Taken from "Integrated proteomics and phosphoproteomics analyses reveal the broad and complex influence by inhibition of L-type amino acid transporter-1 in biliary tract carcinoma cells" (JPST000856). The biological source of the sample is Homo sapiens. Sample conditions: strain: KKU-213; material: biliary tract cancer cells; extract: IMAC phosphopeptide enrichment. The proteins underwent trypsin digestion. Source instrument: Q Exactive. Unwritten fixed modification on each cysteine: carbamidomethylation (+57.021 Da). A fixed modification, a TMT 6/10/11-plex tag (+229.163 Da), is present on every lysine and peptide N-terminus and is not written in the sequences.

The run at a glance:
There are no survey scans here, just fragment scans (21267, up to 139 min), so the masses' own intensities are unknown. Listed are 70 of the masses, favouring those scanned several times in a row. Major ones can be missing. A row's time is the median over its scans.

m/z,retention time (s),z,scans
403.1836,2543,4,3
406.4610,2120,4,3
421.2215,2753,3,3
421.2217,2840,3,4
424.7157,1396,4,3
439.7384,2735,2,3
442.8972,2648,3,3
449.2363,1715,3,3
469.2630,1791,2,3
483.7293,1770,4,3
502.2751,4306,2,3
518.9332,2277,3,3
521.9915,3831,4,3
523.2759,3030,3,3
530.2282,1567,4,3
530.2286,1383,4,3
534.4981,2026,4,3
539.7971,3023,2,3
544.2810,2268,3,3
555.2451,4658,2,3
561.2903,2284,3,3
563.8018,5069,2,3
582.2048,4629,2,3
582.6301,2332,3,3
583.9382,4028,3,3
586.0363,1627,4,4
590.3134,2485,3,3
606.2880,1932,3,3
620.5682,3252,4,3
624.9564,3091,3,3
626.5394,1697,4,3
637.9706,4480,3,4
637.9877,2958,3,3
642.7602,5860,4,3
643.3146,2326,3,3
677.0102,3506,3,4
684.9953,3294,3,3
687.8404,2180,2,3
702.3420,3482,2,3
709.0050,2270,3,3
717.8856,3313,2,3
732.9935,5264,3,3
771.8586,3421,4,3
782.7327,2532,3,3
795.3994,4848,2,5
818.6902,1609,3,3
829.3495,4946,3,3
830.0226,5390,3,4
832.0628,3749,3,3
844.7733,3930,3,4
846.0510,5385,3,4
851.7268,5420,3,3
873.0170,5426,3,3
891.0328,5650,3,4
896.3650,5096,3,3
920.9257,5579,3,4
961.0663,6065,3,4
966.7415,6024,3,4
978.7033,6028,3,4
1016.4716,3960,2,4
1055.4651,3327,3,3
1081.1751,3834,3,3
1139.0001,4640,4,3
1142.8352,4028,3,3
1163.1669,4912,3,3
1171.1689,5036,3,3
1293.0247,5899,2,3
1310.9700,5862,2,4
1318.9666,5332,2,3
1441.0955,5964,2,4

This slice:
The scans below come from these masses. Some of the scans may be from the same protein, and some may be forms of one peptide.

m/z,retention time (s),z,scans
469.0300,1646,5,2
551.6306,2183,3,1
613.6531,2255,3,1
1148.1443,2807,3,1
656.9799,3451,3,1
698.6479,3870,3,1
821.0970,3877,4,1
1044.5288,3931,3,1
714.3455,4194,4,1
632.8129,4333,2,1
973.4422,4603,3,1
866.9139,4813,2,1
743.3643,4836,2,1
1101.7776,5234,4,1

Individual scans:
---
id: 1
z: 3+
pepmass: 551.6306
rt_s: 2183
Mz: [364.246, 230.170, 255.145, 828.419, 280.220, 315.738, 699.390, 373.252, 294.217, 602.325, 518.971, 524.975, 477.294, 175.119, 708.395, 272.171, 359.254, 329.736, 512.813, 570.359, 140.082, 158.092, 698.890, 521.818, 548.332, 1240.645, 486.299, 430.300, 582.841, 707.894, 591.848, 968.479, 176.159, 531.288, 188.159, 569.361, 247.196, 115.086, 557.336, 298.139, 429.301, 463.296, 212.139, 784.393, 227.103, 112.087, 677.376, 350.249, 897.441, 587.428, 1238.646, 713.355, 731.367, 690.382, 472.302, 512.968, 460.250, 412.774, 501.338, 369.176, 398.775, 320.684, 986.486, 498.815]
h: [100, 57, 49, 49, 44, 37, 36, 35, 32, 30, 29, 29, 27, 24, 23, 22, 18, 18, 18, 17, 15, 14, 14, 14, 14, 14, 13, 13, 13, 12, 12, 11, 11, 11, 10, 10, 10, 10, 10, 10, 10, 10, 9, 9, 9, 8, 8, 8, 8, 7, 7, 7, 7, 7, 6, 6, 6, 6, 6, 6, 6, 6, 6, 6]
Peak assignments: {"112.087": "imm(R-NH3)", "158.092": "y1-NH3", "175.119": "y1", "227.103": "int. PE", "230.170": "whole tag", "255.145": "y2-NH3", "272.171": "y2", "294.217": "b1^2", "298.139": "int. PEA", "329.736": "b2^2", "364.246": "b3-H3PO4^2", "369.176": "int. PEAA", "412.774": "b4-H3PO4^2", "460.250": "y4", "477.294": "b5-H3PO4^2", "512.813": "b6-H3PO4^2", "518.971": "precursor-H3PO4^3", "531.288": "y5", "548.332": "b7-H3PO4^2", "587.428": "b1", "591.848": "b8-H3PO4^2", "602.325": "y6", "713.355": "y7-H2O", "731.367": "y7", "828.419": "y8", "897.441": "y9-H3PO4", "968.479": "y10-H3PO4"}
Peptide call: KAS[Phospho]PEAASTPR, 0.99
Source protein: Protein PML (PML, P29590)

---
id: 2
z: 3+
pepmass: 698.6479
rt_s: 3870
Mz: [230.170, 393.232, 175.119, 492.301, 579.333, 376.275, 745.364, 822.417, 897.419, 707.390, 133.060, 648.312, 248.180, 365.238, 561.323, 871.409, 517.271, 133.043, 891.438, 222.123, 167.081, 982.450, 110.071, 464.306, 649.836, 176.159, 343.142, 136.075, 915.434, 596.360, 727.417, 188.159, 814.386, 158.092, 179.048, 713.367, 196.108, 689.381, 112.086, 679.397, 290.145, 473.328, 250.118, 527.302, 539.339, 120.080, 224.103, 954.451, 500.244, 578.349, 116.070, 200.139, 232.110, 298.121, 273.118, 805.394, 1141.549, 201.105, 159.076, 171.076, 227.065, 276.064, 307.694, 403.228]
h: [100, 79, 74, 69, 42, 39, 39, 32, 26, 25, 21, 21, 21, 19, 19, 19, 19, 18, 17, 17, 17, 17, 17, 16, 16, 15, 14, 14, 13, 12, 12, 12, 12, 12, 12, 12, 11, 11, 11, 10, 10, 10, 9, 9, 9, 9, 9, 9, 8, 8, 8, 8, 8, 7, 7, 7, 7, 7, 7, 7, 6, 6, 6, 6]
Peak assignments: {"112.086": "imm(R-NH3)", "133.043": "imm(C(cam))", "136.075": "imm(Y)", "158.092": "y1-NH3", "175.119": "y1", "230.170": "whole tag", "273.118": "y2-NH3", "276.064": "int. N[Deamidated]C", "290.145": "y2", "343.142": "int. PMN", "365.238": "a1", "393.232": "b1", "403.228": "y3", "464.306": "a2", "492.301": "b2", "500.244": "y4-NH3", "517.271": "y4", "561.323": "b3-H2O", "579.333": "b3", "648.312": "y5", "679.397": "a4", "689.381": "b4-H2O", "707.390": "b4", "745.364": "y6", "805.394": "b5-NH3", "814.386": "y7-H2O", "822.417": "b5", "915.434": "y8-H3PO4", "954.451": "a6", "982.450": "b6"}
Peptide call: YVSQN[Deamidated]CVT[Phospho]SPMNIDR, 0.90
Source protein: Histone-lysine N-methyltransferase EHMT1 (EHMT1, Q9H9B1)

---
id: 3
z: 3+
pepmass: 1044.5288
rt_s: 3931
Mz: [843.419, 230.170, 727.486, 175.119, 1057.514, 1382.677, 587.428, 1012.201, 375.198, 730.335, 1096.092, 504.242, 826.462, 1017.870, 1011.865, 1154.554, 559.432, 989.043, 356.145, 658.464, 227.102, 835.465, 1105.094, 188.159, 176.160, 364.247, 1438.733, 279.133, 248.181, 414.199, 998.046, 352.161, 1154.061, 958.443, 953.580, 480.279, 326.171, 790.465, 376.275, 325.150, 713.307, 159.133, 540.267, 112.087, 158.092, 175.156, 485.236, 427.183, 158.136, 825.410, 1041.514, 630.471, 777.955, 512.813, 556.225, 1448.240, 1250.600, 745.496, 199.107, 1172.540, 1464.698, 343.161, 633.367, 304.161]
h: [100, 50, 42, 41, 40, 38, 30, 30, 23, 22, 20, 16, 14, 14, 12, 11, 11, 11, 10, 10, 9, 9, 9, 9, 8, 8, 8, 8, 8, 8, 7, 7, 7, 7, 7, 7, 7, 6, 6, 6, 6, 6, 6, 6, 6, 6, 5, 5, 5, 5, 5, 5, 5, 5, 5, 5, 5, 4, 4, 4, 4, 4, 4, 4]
Peak assignments: {"112.087": "imm(R-NH3)", "158.092": "y1-NH3", "175.119": "y1", "199.107": "int. TP", "227.102": "int. PE", "230.170": "whole tag", "304.161": "y2", "326.171": "int. DPI", "356.145": "int. PEE", "364.247": "b3-H3PO4^2", "375.198": "y3", "427.183": "int. PEEA", "504.242": "y4", "512.813": "b6-H3PO4^2", "540.267": "int. PIDVD", "556.225": "int. PEEAE", "559.432": "a1", "587.428": "b1", "630.471": "a2", "658.464": "b2", "713.307": "y6-NH3", "727.486": "b3-H3PO4", "730.335": "y6", "825.410": "y7-H2O", "826.462": "b12-H3PO4^2", "843.419": "y7", "953.580": "b5-H3PO4", "958.443": "y8", "989.043": "b15-H3PO4^2", "1011.865": "precursor-H3PO4^3", "1012.201": "precursor-H3PO4^3 13C", "1057.514": "y9", "1096.092": "b17-H3PO4^2", "1154.061": "y21^2", "1154.554": "y21^2 13C", "1172.540": "y10", "1382.677": "y12"}
Peptide call: KAS[Phospho]PEAASTPRDPIDVDLPEEAER, 0.98
Source protein: Protein PML (PML, P29590)

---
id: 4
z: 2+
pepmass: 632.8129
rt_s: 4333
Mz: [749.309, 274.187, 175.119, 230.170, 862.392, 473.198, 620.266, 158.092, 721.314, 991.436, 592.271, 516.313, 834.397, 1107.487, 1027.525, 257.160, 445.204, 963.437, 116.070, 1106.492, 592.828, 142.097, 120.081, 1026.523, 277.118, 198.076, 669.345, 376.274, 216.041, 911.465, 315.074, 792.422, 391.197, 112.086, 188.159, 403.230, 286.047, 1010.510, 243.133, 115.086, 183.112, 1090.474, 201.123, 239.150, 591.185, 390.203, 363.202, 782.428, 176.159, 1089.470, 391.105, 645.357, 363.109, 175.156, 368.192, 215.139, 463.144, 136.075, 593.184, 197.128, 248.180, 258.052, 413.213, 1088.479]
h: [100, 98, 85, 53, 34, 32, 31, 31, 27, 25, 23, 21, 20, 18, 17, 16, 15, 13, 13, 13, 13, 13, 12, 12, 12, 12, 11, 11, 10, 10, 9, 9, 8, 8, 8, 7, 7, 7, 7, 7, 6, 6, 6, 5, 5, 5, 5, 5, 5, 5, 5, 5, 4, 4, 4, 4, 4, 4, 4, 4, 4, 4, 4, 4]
Peak assignments: {"112.086": "imm(R-NH3)", "120.081": "imm(F)", "136.075": "imm(Y)", "158.092": "y1-NH3", "175.119": "y1", "215.139": "int. EL-CO", "216.041": "imm(Y(ph))", "230.170": "whole tag", "243.133": "int. EL", "257.160": "y2-NH3", "274.187": "y2", "277.118": "int. FE", "390.203": "int. FEL", "403.230": "y3", "445.204": "a1", "473.198": "b1", "516.313": "y4", "592.271": "a2", "620.266": "b2", "645.357": "y5", "721.314": "a3", "749.309": "b3", "792.422": "y6", "834.397": "a4", "862.392": "b4", "963.437": "a5", "991.436": "b5"}
Peptide call: Y[Phospho]FELEVR, 0.99
Source protein: Protein scribble homolog (SCRIB, Q14160)

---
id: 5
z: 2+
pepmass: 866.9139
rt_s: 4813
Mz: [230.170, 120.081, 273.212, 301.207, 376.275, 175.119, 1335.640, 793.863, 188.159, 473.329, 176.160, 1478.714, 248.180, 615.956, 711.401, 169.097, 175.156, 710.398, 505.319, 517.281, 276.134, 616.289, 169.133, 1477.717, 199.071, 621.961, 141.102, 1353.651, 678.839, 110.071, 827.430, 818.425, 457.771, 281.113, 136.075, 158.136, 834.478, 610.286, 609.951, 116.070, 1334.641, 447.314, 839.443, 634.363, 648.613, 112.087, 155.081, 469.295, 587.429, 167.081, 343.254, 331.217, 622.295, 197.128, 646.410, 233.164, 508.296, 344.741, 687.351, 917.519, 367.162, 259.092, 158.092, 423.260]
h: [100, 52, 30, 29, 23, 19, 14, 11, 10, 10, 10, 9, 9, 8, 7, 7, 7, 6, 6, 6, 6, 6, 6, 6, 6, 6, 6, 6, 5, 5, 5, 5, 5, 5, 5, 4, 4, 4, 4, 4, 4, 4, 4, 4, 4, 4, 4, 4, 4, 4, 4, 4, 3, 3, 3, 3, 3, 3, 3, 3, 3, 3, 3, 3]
Peak assignments: {"112.087": "imm(R-NH3)", "120.081": "imm(F)", "158.092": "y1-NH3", "175.119": "y1", "230.170": "whole tag", "273.212": "a1", "301.207": "b1", "469.295": "b3", "710.398": "y5", "839.443": "y6", "1334.641": "y11-H3PO4"}
Peptide call: APAS[Phospho]EEEFQFLR, 0.90
Source protein: Protein PML (PML, P29590)

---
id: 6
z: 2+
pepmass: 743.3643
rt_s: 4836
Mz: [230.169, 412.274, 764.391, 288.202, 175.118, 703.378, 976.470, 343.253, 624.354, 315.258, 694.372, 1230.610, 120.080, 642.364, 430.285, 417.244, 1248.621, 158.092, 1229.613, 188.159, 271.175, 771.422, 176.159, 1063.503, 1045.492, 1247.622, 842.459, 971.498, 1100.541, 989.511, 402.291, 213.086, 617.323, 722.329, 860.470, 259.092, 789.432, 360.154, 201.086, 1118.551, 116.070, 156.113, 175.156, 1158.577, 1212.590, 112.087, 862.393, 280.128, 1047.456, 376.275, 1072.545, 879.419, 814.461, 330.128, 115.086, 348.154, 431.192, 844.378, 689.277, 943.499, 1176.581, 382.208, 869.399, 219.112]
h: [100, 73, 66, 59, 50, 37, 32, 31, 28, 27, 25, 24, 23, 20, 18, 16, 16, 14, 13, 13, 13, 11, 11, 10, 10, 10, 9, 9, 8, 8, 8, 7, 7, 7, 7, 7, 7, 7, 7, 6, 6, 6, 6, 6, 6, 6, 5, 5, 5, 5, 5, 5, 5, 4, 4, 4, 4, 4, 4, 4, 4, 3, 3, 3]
Peak assignments: {"112.087": "imm(R-NH3)", "120.080": "imm(F)", "158.092": "y1-NH3", "175.118": "y1", "201.086": "int. AE", "213.086": "int. PD", "219.112": "int. FA", "230.169": "whole tag", "259.092": "int. EE", "271.175": "y2-NH3", "288.202": "y2", "315.258": "a1", "330.128": "int. AEE", "343.253": "b1", "348.154": "int. FAE", "360.154": "int. PDF", "412.274": "b2-H3PO4", "417.244": "y3", "431.192": "int. PDFA", "617.323": "y5", "624.354": "b4-H3PO4", "689.277": "int. PDFAEE", "694.372": "precursor-H3PO4^2", "722.329": "b4", "764.391": "y6", "771.422": "b5-H3PO4", "842.459": "b6-H3PO4", "862.393": "y7-NH3", "869.399": "b5", "879.419": "y7", "971.498": "b7-H3PO4", "976.470": "y8", "1045.492": "y9-H3PO4", "1100.541": "b8-H3PO4"}
Peptide call: LS[Phospho]PDFAEELR, 0.99
Source protein: a variant or close relative of Protein scribble homolog (SCRIB, Q14160)

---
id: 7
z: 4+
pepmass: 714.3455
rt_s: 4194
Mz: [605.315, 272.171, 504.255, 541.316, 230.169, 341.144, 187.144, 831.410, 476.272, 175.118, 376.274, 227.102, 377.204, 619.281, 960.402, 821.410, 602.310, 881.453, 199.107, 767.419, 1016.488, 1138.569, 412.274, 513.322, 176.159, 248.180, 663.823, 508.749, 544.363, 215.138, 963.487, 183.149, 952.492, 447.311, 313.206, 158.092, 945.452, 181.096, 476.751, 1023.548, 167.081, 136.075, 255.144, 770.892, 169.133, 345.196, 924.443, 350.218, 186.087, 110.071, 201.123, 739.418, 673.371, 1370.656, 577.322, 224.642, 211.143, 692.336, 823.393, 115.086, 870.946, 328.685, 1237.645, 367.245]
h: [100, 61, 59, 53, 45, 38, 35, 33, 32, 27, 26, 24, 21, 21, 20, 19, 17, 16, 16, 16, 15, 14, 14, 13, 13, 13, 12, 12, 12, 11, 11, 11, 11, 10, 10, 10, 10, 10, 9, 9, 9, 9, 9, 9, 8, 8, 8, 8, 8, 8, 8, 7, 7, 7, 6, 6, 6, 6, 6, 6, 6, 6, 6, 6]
Peak assignments: {"136.075": "imm(Y)", "158.092": "y1-NH3", "175.118": "y1", "181.096": "int. TP-H2O", "183.149": "int. PL-CO", "186.087": "int. NA", "187.144": "int. TI-CO", "199.107": "int. TP", "201.123": "int. VT", "211.143": "int. PL", "215.138": "int. TI", "227.102": "int. EP", "230.169": "whole tag", "255.144": "y2-NH3", "272.171": "y2", "341.144": "int. PEN", "367.245": "int. PLR", "377.204": "b1", "412.274": "b2-CH4SO", "476.272": "b2", "504.255": "y4-H3PO4", "541.316": "b3-CH4SO", "577.322": "a3", "605.315": "b3", "619.281": "y5-H3PO4", "663.823": "y11-H3PO4^2", "770.892": "y13-H3PO4^2", "821.410": "y14-H3PO4^2", "831.410": "b5", "870.946": "y15-H3PO4^2", "881.453": "b6-CH4SO", "945.452": "b6", "952.492": "b7-CH4SO", "960.402": "y8-H3PO4", "963.487": "y17-H3PO4^2", "1016.488": "b7"}
Peptide call: M[Oxidation]VEPENAVTITPLRPEDDYS[Phospho]PR, 0.99
Source protein: Protein scribble homolog (SCRIB, Q14160)

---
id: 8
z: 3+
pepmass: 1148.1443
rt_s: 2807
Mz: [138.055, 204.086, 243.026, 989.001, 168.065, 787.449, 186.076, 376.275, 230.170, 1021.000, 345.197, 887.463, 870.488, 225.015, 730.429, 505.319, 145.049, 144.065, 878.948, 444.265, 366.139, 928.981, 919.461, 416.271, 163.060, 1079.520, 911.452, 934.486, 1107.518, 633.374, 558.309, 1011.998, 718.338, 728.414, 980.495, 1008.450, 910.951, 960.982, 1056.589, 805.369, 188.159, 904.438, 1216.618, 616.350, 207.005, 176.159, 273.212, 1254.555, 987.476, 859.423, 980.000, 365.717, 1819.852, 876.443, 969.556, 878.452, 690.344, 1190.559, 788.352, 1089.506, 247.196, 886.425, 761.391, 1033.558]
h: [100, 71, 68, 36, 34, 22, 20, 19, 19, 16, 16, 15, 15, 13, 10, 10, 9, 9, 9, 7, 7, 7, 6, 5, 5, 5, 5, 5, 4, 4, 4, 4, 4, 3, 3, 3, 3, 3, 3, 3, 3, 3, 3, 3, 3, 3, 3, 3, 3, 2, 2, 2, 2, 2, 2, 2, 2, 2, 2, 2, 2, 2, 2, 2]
Peak assignments: nothing assigned
Peptide call: unidentified

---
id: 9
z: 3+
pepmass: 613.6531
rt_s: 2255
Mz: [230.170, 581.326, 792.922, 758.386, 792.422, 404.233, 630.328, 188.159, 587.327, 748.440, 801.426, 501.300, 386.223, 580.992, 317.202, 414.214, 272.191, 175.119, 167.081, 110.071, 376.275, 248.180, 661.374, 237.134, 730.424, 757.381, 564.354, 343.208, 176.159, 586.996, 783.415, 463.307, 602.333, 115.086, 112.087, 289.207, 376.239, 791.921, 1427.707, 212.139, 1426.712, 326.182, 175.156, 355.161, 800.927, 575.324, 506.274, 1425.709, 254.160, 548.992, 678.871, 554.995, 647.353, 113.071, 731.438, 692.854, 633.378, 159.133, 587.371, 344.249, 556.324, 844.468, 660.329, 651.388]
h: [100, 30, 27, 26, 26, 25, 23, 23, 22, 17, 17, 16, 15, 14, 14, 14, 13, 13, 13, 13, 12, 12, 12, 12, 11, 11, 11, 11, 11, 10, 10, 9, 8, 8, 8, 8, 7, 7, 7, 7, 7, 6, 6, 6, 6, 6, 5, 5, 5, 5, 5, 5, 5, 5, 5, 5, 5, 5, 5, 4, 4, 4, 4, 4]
Peak assignments: {"112.087": "imm(R-NH3)", "230.170": "whole tag", "289.207": "a1", "317.202": "b1", "355.161": "int. PEQ", "376.239": "a2", "376.275": "y1", "386.223": "b2-H2O", "404.233": "b2", "463.307": "y2", "506.274": "b7^2", "556.324": "y8-H3PO4^2", "564.354": "y3", "580.992": "precursor-H3PO4^3", "581.326": "precursor-H3PO4^3 13C", "602.333": "a4", "630.328": "b4", "633.378": "y4-H3PO4", "730.424": "y5-H3PO4", "758.386": "b5"}
Peptide call: SSPEQPRPS[Phospho]TSK, 0.95
Source protein: Protein PML (PML, P29590)

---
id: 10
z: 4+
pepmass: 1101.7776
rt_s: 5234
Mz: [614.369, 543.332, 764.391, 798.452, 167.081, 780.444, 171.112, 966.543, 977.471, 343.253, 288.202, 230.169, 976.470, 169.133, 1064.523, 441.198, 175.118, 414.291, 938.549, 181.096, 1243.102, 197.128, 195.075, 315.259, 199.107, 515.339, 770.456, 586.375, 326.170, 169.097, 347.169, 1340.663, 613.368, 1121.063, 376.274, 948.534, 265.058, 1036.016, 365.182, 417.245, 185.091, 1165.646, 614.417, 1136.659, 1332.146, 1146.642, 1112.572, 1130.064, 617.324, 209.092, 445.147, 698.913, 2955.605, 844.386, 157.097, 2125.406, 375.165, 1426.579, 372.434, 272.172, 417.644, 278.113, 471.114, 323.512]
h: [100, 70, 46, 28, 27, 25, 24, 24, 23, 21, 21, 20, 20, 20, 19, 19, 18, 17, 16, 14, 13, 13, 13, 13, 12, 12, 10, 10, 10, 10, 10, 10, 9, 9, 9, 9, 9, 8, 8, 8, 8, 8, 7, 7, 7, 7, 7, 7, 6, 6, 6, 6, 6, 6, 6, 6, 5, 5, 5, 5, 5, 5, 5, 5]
Peak assignments: {"157.097": "int. PS-CO", "167.081": "int. PS-H2O", "169.097": "int. AP", "169.133": "int. PV-CO", "171.112": "int. LG", "175.118": "y1", "181.096": "int. PT-H2O", "185.091": "int. PS", "197.128": "int. PV", "199.107": "int. PT", "230.169": "whole tag", "265.058": "int. S[Phospho]P", "288.202": "y2", "315.259": "a1", "326.170": "int. PVE", "343.253": "b1", "414.291": "b2", "417.245": "y3", "441.198": "int. PVED", "515.339": "a3", "543.332": "b3", "586.375": "a4", "614.369": "b4", "617.324": "y5", "764.391": "y6", "770.456": "a6", "780.444": "b6-H2O", "798.452": "b6", "938.549": "a8", "948.534": "b8-H2O", "966.543": "b8", "976.470": "y8", "977.471": "y8 13C", "1146.642": "b10-H3PO4", "1340.663": "y25-H3PO4^2"}
Peptide call: LAEAPSPAPT[Phospho]PSPTPVEDLGPQTSTSPGRLS[Phospho]PDFAEELR, 0.15 / LAEAPSPAPTPS[Phospho]PTPVEDLGPQTSTSPGRLS[Phospho]PDFAEELR, 0.10 / LAEAPSPAPTPSPT[Phospho]PVEDLGPQTSTSPGRLS[Phospho]PDFAEELR, 0.10 / LAEAPSPAPT[Phospho]PSPTPVEDLGPQTSTS[Phospho]PGRLSPDFAEELR, 0.05
The site of the modification is ambiguous.
Source protein: a variant or close relative of Protein scribble homolog (SCRIB, Q14160), if the peptide is right

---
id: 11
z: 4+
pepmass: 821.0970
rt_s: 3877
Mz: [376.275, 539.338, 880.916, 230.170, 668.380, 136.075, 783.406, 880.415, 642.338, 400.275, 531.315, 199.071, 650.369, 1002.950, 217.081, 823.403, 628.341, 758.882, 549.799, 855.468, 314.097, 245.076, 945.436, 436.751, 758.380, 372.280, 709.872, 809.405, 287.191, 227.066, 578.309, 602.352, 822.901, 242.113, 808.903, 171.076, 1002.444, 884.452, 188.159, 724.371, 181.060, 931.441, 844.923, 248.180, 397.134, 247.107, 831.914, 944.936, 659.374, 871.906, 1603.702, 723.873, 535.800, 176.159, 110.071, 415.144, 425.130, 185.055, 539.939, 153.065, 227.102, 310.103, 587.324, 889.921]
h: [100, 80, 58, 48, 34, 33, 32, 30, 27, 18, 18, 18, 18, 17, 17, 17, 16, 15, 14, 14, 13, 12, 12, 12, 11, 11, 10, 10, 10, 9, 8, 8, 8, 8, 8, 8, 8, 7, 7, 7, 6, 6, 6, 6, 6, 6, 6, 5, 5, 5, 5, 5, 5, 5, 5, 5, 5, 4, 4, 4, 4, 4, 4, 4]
Peak assignments: {"136.075": "imm(Y)", "199.071": "int. DT-H2O", "217.081": "int. DT", "227.066": "int. ED-H2O", "227.102": "int. PE", "230.170": "whole tag", "245.076": "int. ED", "287.191": "b1", "372.280": "a2", "376.275": "y1", "400.275": "b2", "436.751": "b7^2", "531.315": "b3", "539.338": "y2", "549.799": "b9^2", "578.309": "b10^2", "602.352": "b4", "642.338": "b11^2", "650.369": "y3-H2O", "659.374": "b5", "668.380": "y3", "723.873": "b12^2", "724.371": "b12^2 13C", "758.380": "b13-H3PO4^2", "758.882": "b13-H3PO4^2 13C", "783.406": "y4", "822.901": "b14-H3PO4^2", "855.468": "b7-NH3", "880.415": "b15-H3PO4^2", "880.916": "b15-H3PO4^2 13C", "884.452": "y5", "944.936": "b16-H3PO4^2", "945.436": "b16-H3PO4^2 13C", "1002.444": "b17-H3PO4^2", "1002.950": "b17-H3PO4^2 13C"}
Peptide call: GLMAGGRPEGQYS[Phospho]EDEDT[Phospho]DTDEYK, 0.90 / GLMAGGRPEGQYS[Phospho]EDEDTDT[Phospho]DEYK, 0.05
The site of the modification is ambiguous.
Source protein: Chaperone Ric-8A (RIC8A, Q9NPQ8)

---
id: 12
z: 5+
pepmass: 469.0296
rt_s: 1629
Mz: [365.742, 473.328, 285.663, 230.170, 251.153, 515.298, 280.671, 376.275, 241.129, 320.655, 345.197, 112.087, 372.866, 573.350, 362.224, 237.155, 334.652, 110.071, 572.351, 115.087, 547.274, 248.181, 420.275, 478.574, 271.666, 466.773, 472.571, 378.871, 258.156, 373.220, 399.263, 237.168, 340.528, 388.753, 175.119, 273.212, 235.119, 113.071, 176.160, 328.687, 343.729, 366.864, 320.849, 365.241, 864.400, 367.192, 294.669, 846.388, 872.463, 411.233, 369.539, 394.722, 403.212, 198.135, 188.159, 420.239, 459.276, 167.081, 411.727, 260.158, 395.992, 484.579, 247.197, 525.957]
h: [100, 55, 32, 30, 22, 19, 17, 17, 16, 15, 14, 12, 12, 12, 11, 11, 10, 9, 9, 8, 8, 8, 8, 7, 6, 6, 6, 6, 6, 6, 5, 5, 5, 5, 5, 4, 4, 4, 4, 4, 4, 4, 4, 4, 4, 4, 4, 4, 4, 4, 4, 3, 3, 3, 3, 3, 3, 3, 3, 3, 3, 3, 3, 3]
Peak assignments: {"110.071": "imm(H)", "112.087": "imm(R-NH3)", "230.170": "whole tag", "235.119": "int. PH", "237.168": "y2^2", "251.153": "b2^2", "258.156": "int. TR", "285.663": "b3-H3PO4^2", "334.652": "b3^2", "345.197": "b1", "365.742": "y4^2", "376.275": "y1", "466.773": "y6^2", "473.328": "y2", "515.298": "y7^2"}
Peptide call: DRS[Phospho]PHRSS[Phospho]PSDTRPK, 0.75 / DRS[Phospho]PHRS[Phospho]SPSDTRPK, 0.15 / DRSPHRS[Phospho]S[Phospho]PSDTRPK, 0.05
The site of the modification is ambiguous.
Source protein: PHD finger protein 6 (PHF6, Q8IWS0)

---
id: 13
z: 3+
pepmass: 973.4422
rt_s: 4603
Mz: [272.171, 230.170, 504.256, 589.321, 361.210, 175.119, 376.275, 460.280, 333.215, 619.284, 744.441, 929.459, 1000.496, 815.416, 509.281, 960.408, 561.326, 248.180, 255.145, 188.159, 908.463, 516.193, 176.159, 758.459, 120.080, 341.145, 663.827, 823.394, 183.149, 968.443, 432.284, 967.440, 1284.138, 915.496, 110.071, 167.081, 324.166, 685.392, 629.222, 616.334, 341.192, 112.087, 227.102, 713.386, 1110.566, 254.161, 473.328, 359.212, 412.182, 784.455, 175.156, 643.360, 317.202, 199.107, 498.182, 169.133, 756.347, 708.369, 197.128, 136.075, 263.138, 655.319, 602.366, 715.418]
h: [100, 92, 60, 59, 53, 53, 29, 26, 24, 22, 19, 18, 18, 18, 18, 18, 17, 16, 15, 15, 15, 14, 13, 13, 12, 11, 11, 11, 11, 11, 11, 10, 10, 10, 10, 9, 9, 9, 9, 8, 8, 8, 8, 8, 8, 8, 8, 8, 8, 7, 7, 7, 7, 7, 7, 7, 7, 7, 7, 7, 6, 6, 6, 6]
Peak assignments: {"112.087": "imm(R-NH3)", "136.075": "imm(Y)", "175.119": "y1", "199.107": "int. EP-CO", "227.102": "int. EP", "230.170": "whole tag", "254.161": "y2-H2O", "255.145": "y2-NH3", "272.171": "y2", "333.215": "a1", "341.145": "int. PEN", "341.192": "y3-H3PO4", "361.210": "b1", "412.182": "int. PENA", "432.284": "a2", "460.280": "b2", "504.256": "y4-H3PO4", "561.326": "a3", "589.321": "b3", "619.284": "y5-H3PO4", "663.827": "y11-H3PO4^2", "708.369": "int. PLRPED", "815.416": "b5", "929.459": "b6", "960.408": "y8-H3PO4", "967.440": "precursor-H2O^3", "1000.496": "b7"}
Peptide call: MVEPENAVTIT[Phospho]PLRPEDDYS[Phospho]PR, 0.70 / MVEPENAVT[Phospho]ITPLRPEDDYS[Phospho]PR, 0.25
The site of the modification is ambiguous.
Source protein: Protein scribble homolog (SCRIB, Q14160)

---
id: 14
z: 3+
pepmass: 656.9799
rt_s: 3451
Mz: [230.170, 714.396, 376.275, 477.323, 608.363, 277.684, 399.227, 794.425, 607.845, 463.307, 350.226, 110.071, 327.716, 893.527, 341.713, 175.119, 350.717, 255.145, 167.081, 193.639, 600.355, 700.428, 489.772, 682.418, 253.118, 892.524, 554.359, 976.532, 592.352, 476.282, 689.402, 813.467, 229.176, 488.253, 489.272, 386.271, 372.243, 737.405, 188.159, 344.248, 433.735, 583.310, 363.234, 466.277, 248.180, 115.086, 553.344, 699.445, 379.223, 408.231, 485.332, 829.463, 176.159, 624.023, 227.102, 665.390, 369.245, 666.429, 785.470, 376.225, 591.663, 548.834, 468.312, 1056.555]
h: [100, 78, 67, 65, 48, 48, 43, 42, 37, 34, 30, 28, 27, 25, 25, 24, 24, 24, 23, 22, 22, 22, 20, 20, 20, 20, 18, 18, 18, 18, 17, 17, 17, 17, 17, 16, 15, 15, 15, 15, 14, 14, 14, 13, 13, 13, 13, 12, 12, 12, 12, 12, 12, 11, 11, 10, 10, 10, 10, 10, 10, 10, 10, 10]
Peak assignments: {"193.639": "b1^2", "230.170": "whole tag", "277.684": "b3-H3PO4^2", "341.713": "b4-H3PO4^2", "376.275": "y1", "386.271": "b1", "399.227": "b5-H3PO4^2", "468.312": "b2-NH3", "477.323": "y2", "554.359": "b3-H3PO4", "608.363": "y3", "682.418": "b4-H3PO4", "737.405": "y4", "794.425": "y5", "976.532": "y7-H3PO4"}
Peptide call: RVS[Phospho]QN[Deamidated]S[Phospho]LGEMTK, 0.85
Source protein: Kinase D-interacting substrate of 220 kDa (KIDINS220, Q9ULH0)

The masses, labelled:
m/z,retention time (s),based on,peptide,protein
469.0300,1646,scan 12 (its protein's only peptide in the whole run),DRS[Phospho]PHRSS[Phospho]PSDTRPK (site uncertain),PHF6 (rests on one peptide)
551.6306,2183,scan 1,KAS[Phospho]PEAASTPR,PML
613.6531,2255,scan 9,SSPEQPRPS[Phospho]TSK,PML
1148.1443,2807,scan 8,unknown,-
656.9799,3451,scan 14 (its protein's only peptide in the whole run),RVS[Phospho]QN[Deamidated]S[Phospho]LGEMTK,KIDINS220 (rests on one peptide)
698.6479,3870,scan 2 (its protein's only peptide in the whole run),YVSQN[Deamidated]CVT[Phospho]SPMNIDR,EHMT1 (rests on one peptide)
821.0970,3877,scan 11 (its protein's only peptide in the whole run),GLMAGGRPEGQYS[Phospho]EDEDT[Phospho]DTDEYK (site uncertain),RIC8A (rests on one peptide)
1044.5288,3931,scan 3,KAS[Phospho]PEAASTPRDPIDVDLPEEAER,PML
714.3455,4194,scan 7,M[Oxidation]VEPENAVTITPLRPEDDYS[Phospho]PR,SCRIB
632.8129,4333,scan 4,Y[Phospho]FELEVR,SCRIB
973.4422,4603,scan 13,MVEPENAVTIT[Phospho]PLRPEDDYS[Phospho]PR (site uncertain),SCRIB
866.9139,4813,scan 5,APAS[Phospho]EEEFQFLR,PML
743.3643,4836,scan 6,LS[Phospho]PDFAEELR,a variant or close relative of SCRIB
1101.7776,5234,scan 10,LAEAPSPAPT[Phospho]PSPTPVEDLGPQTSTSPGRLS[Phospho]PDFAEELR (only a guess),"a variant or close relative of SCRIB, if the peptide is right"

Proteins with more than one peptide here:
- Scans 1, 3, 5 and 9: 4 peptides of Protein PML (PML, P29590). These scans cover residues 45-56, 401-424 and 504-515 of its 882 residues.
- Scans 4, 6, 7 and 13: 3 peptides of Protein scribble homolog (SCRIB, Q14160) or of its close relatives. Scan 10 may belong here too.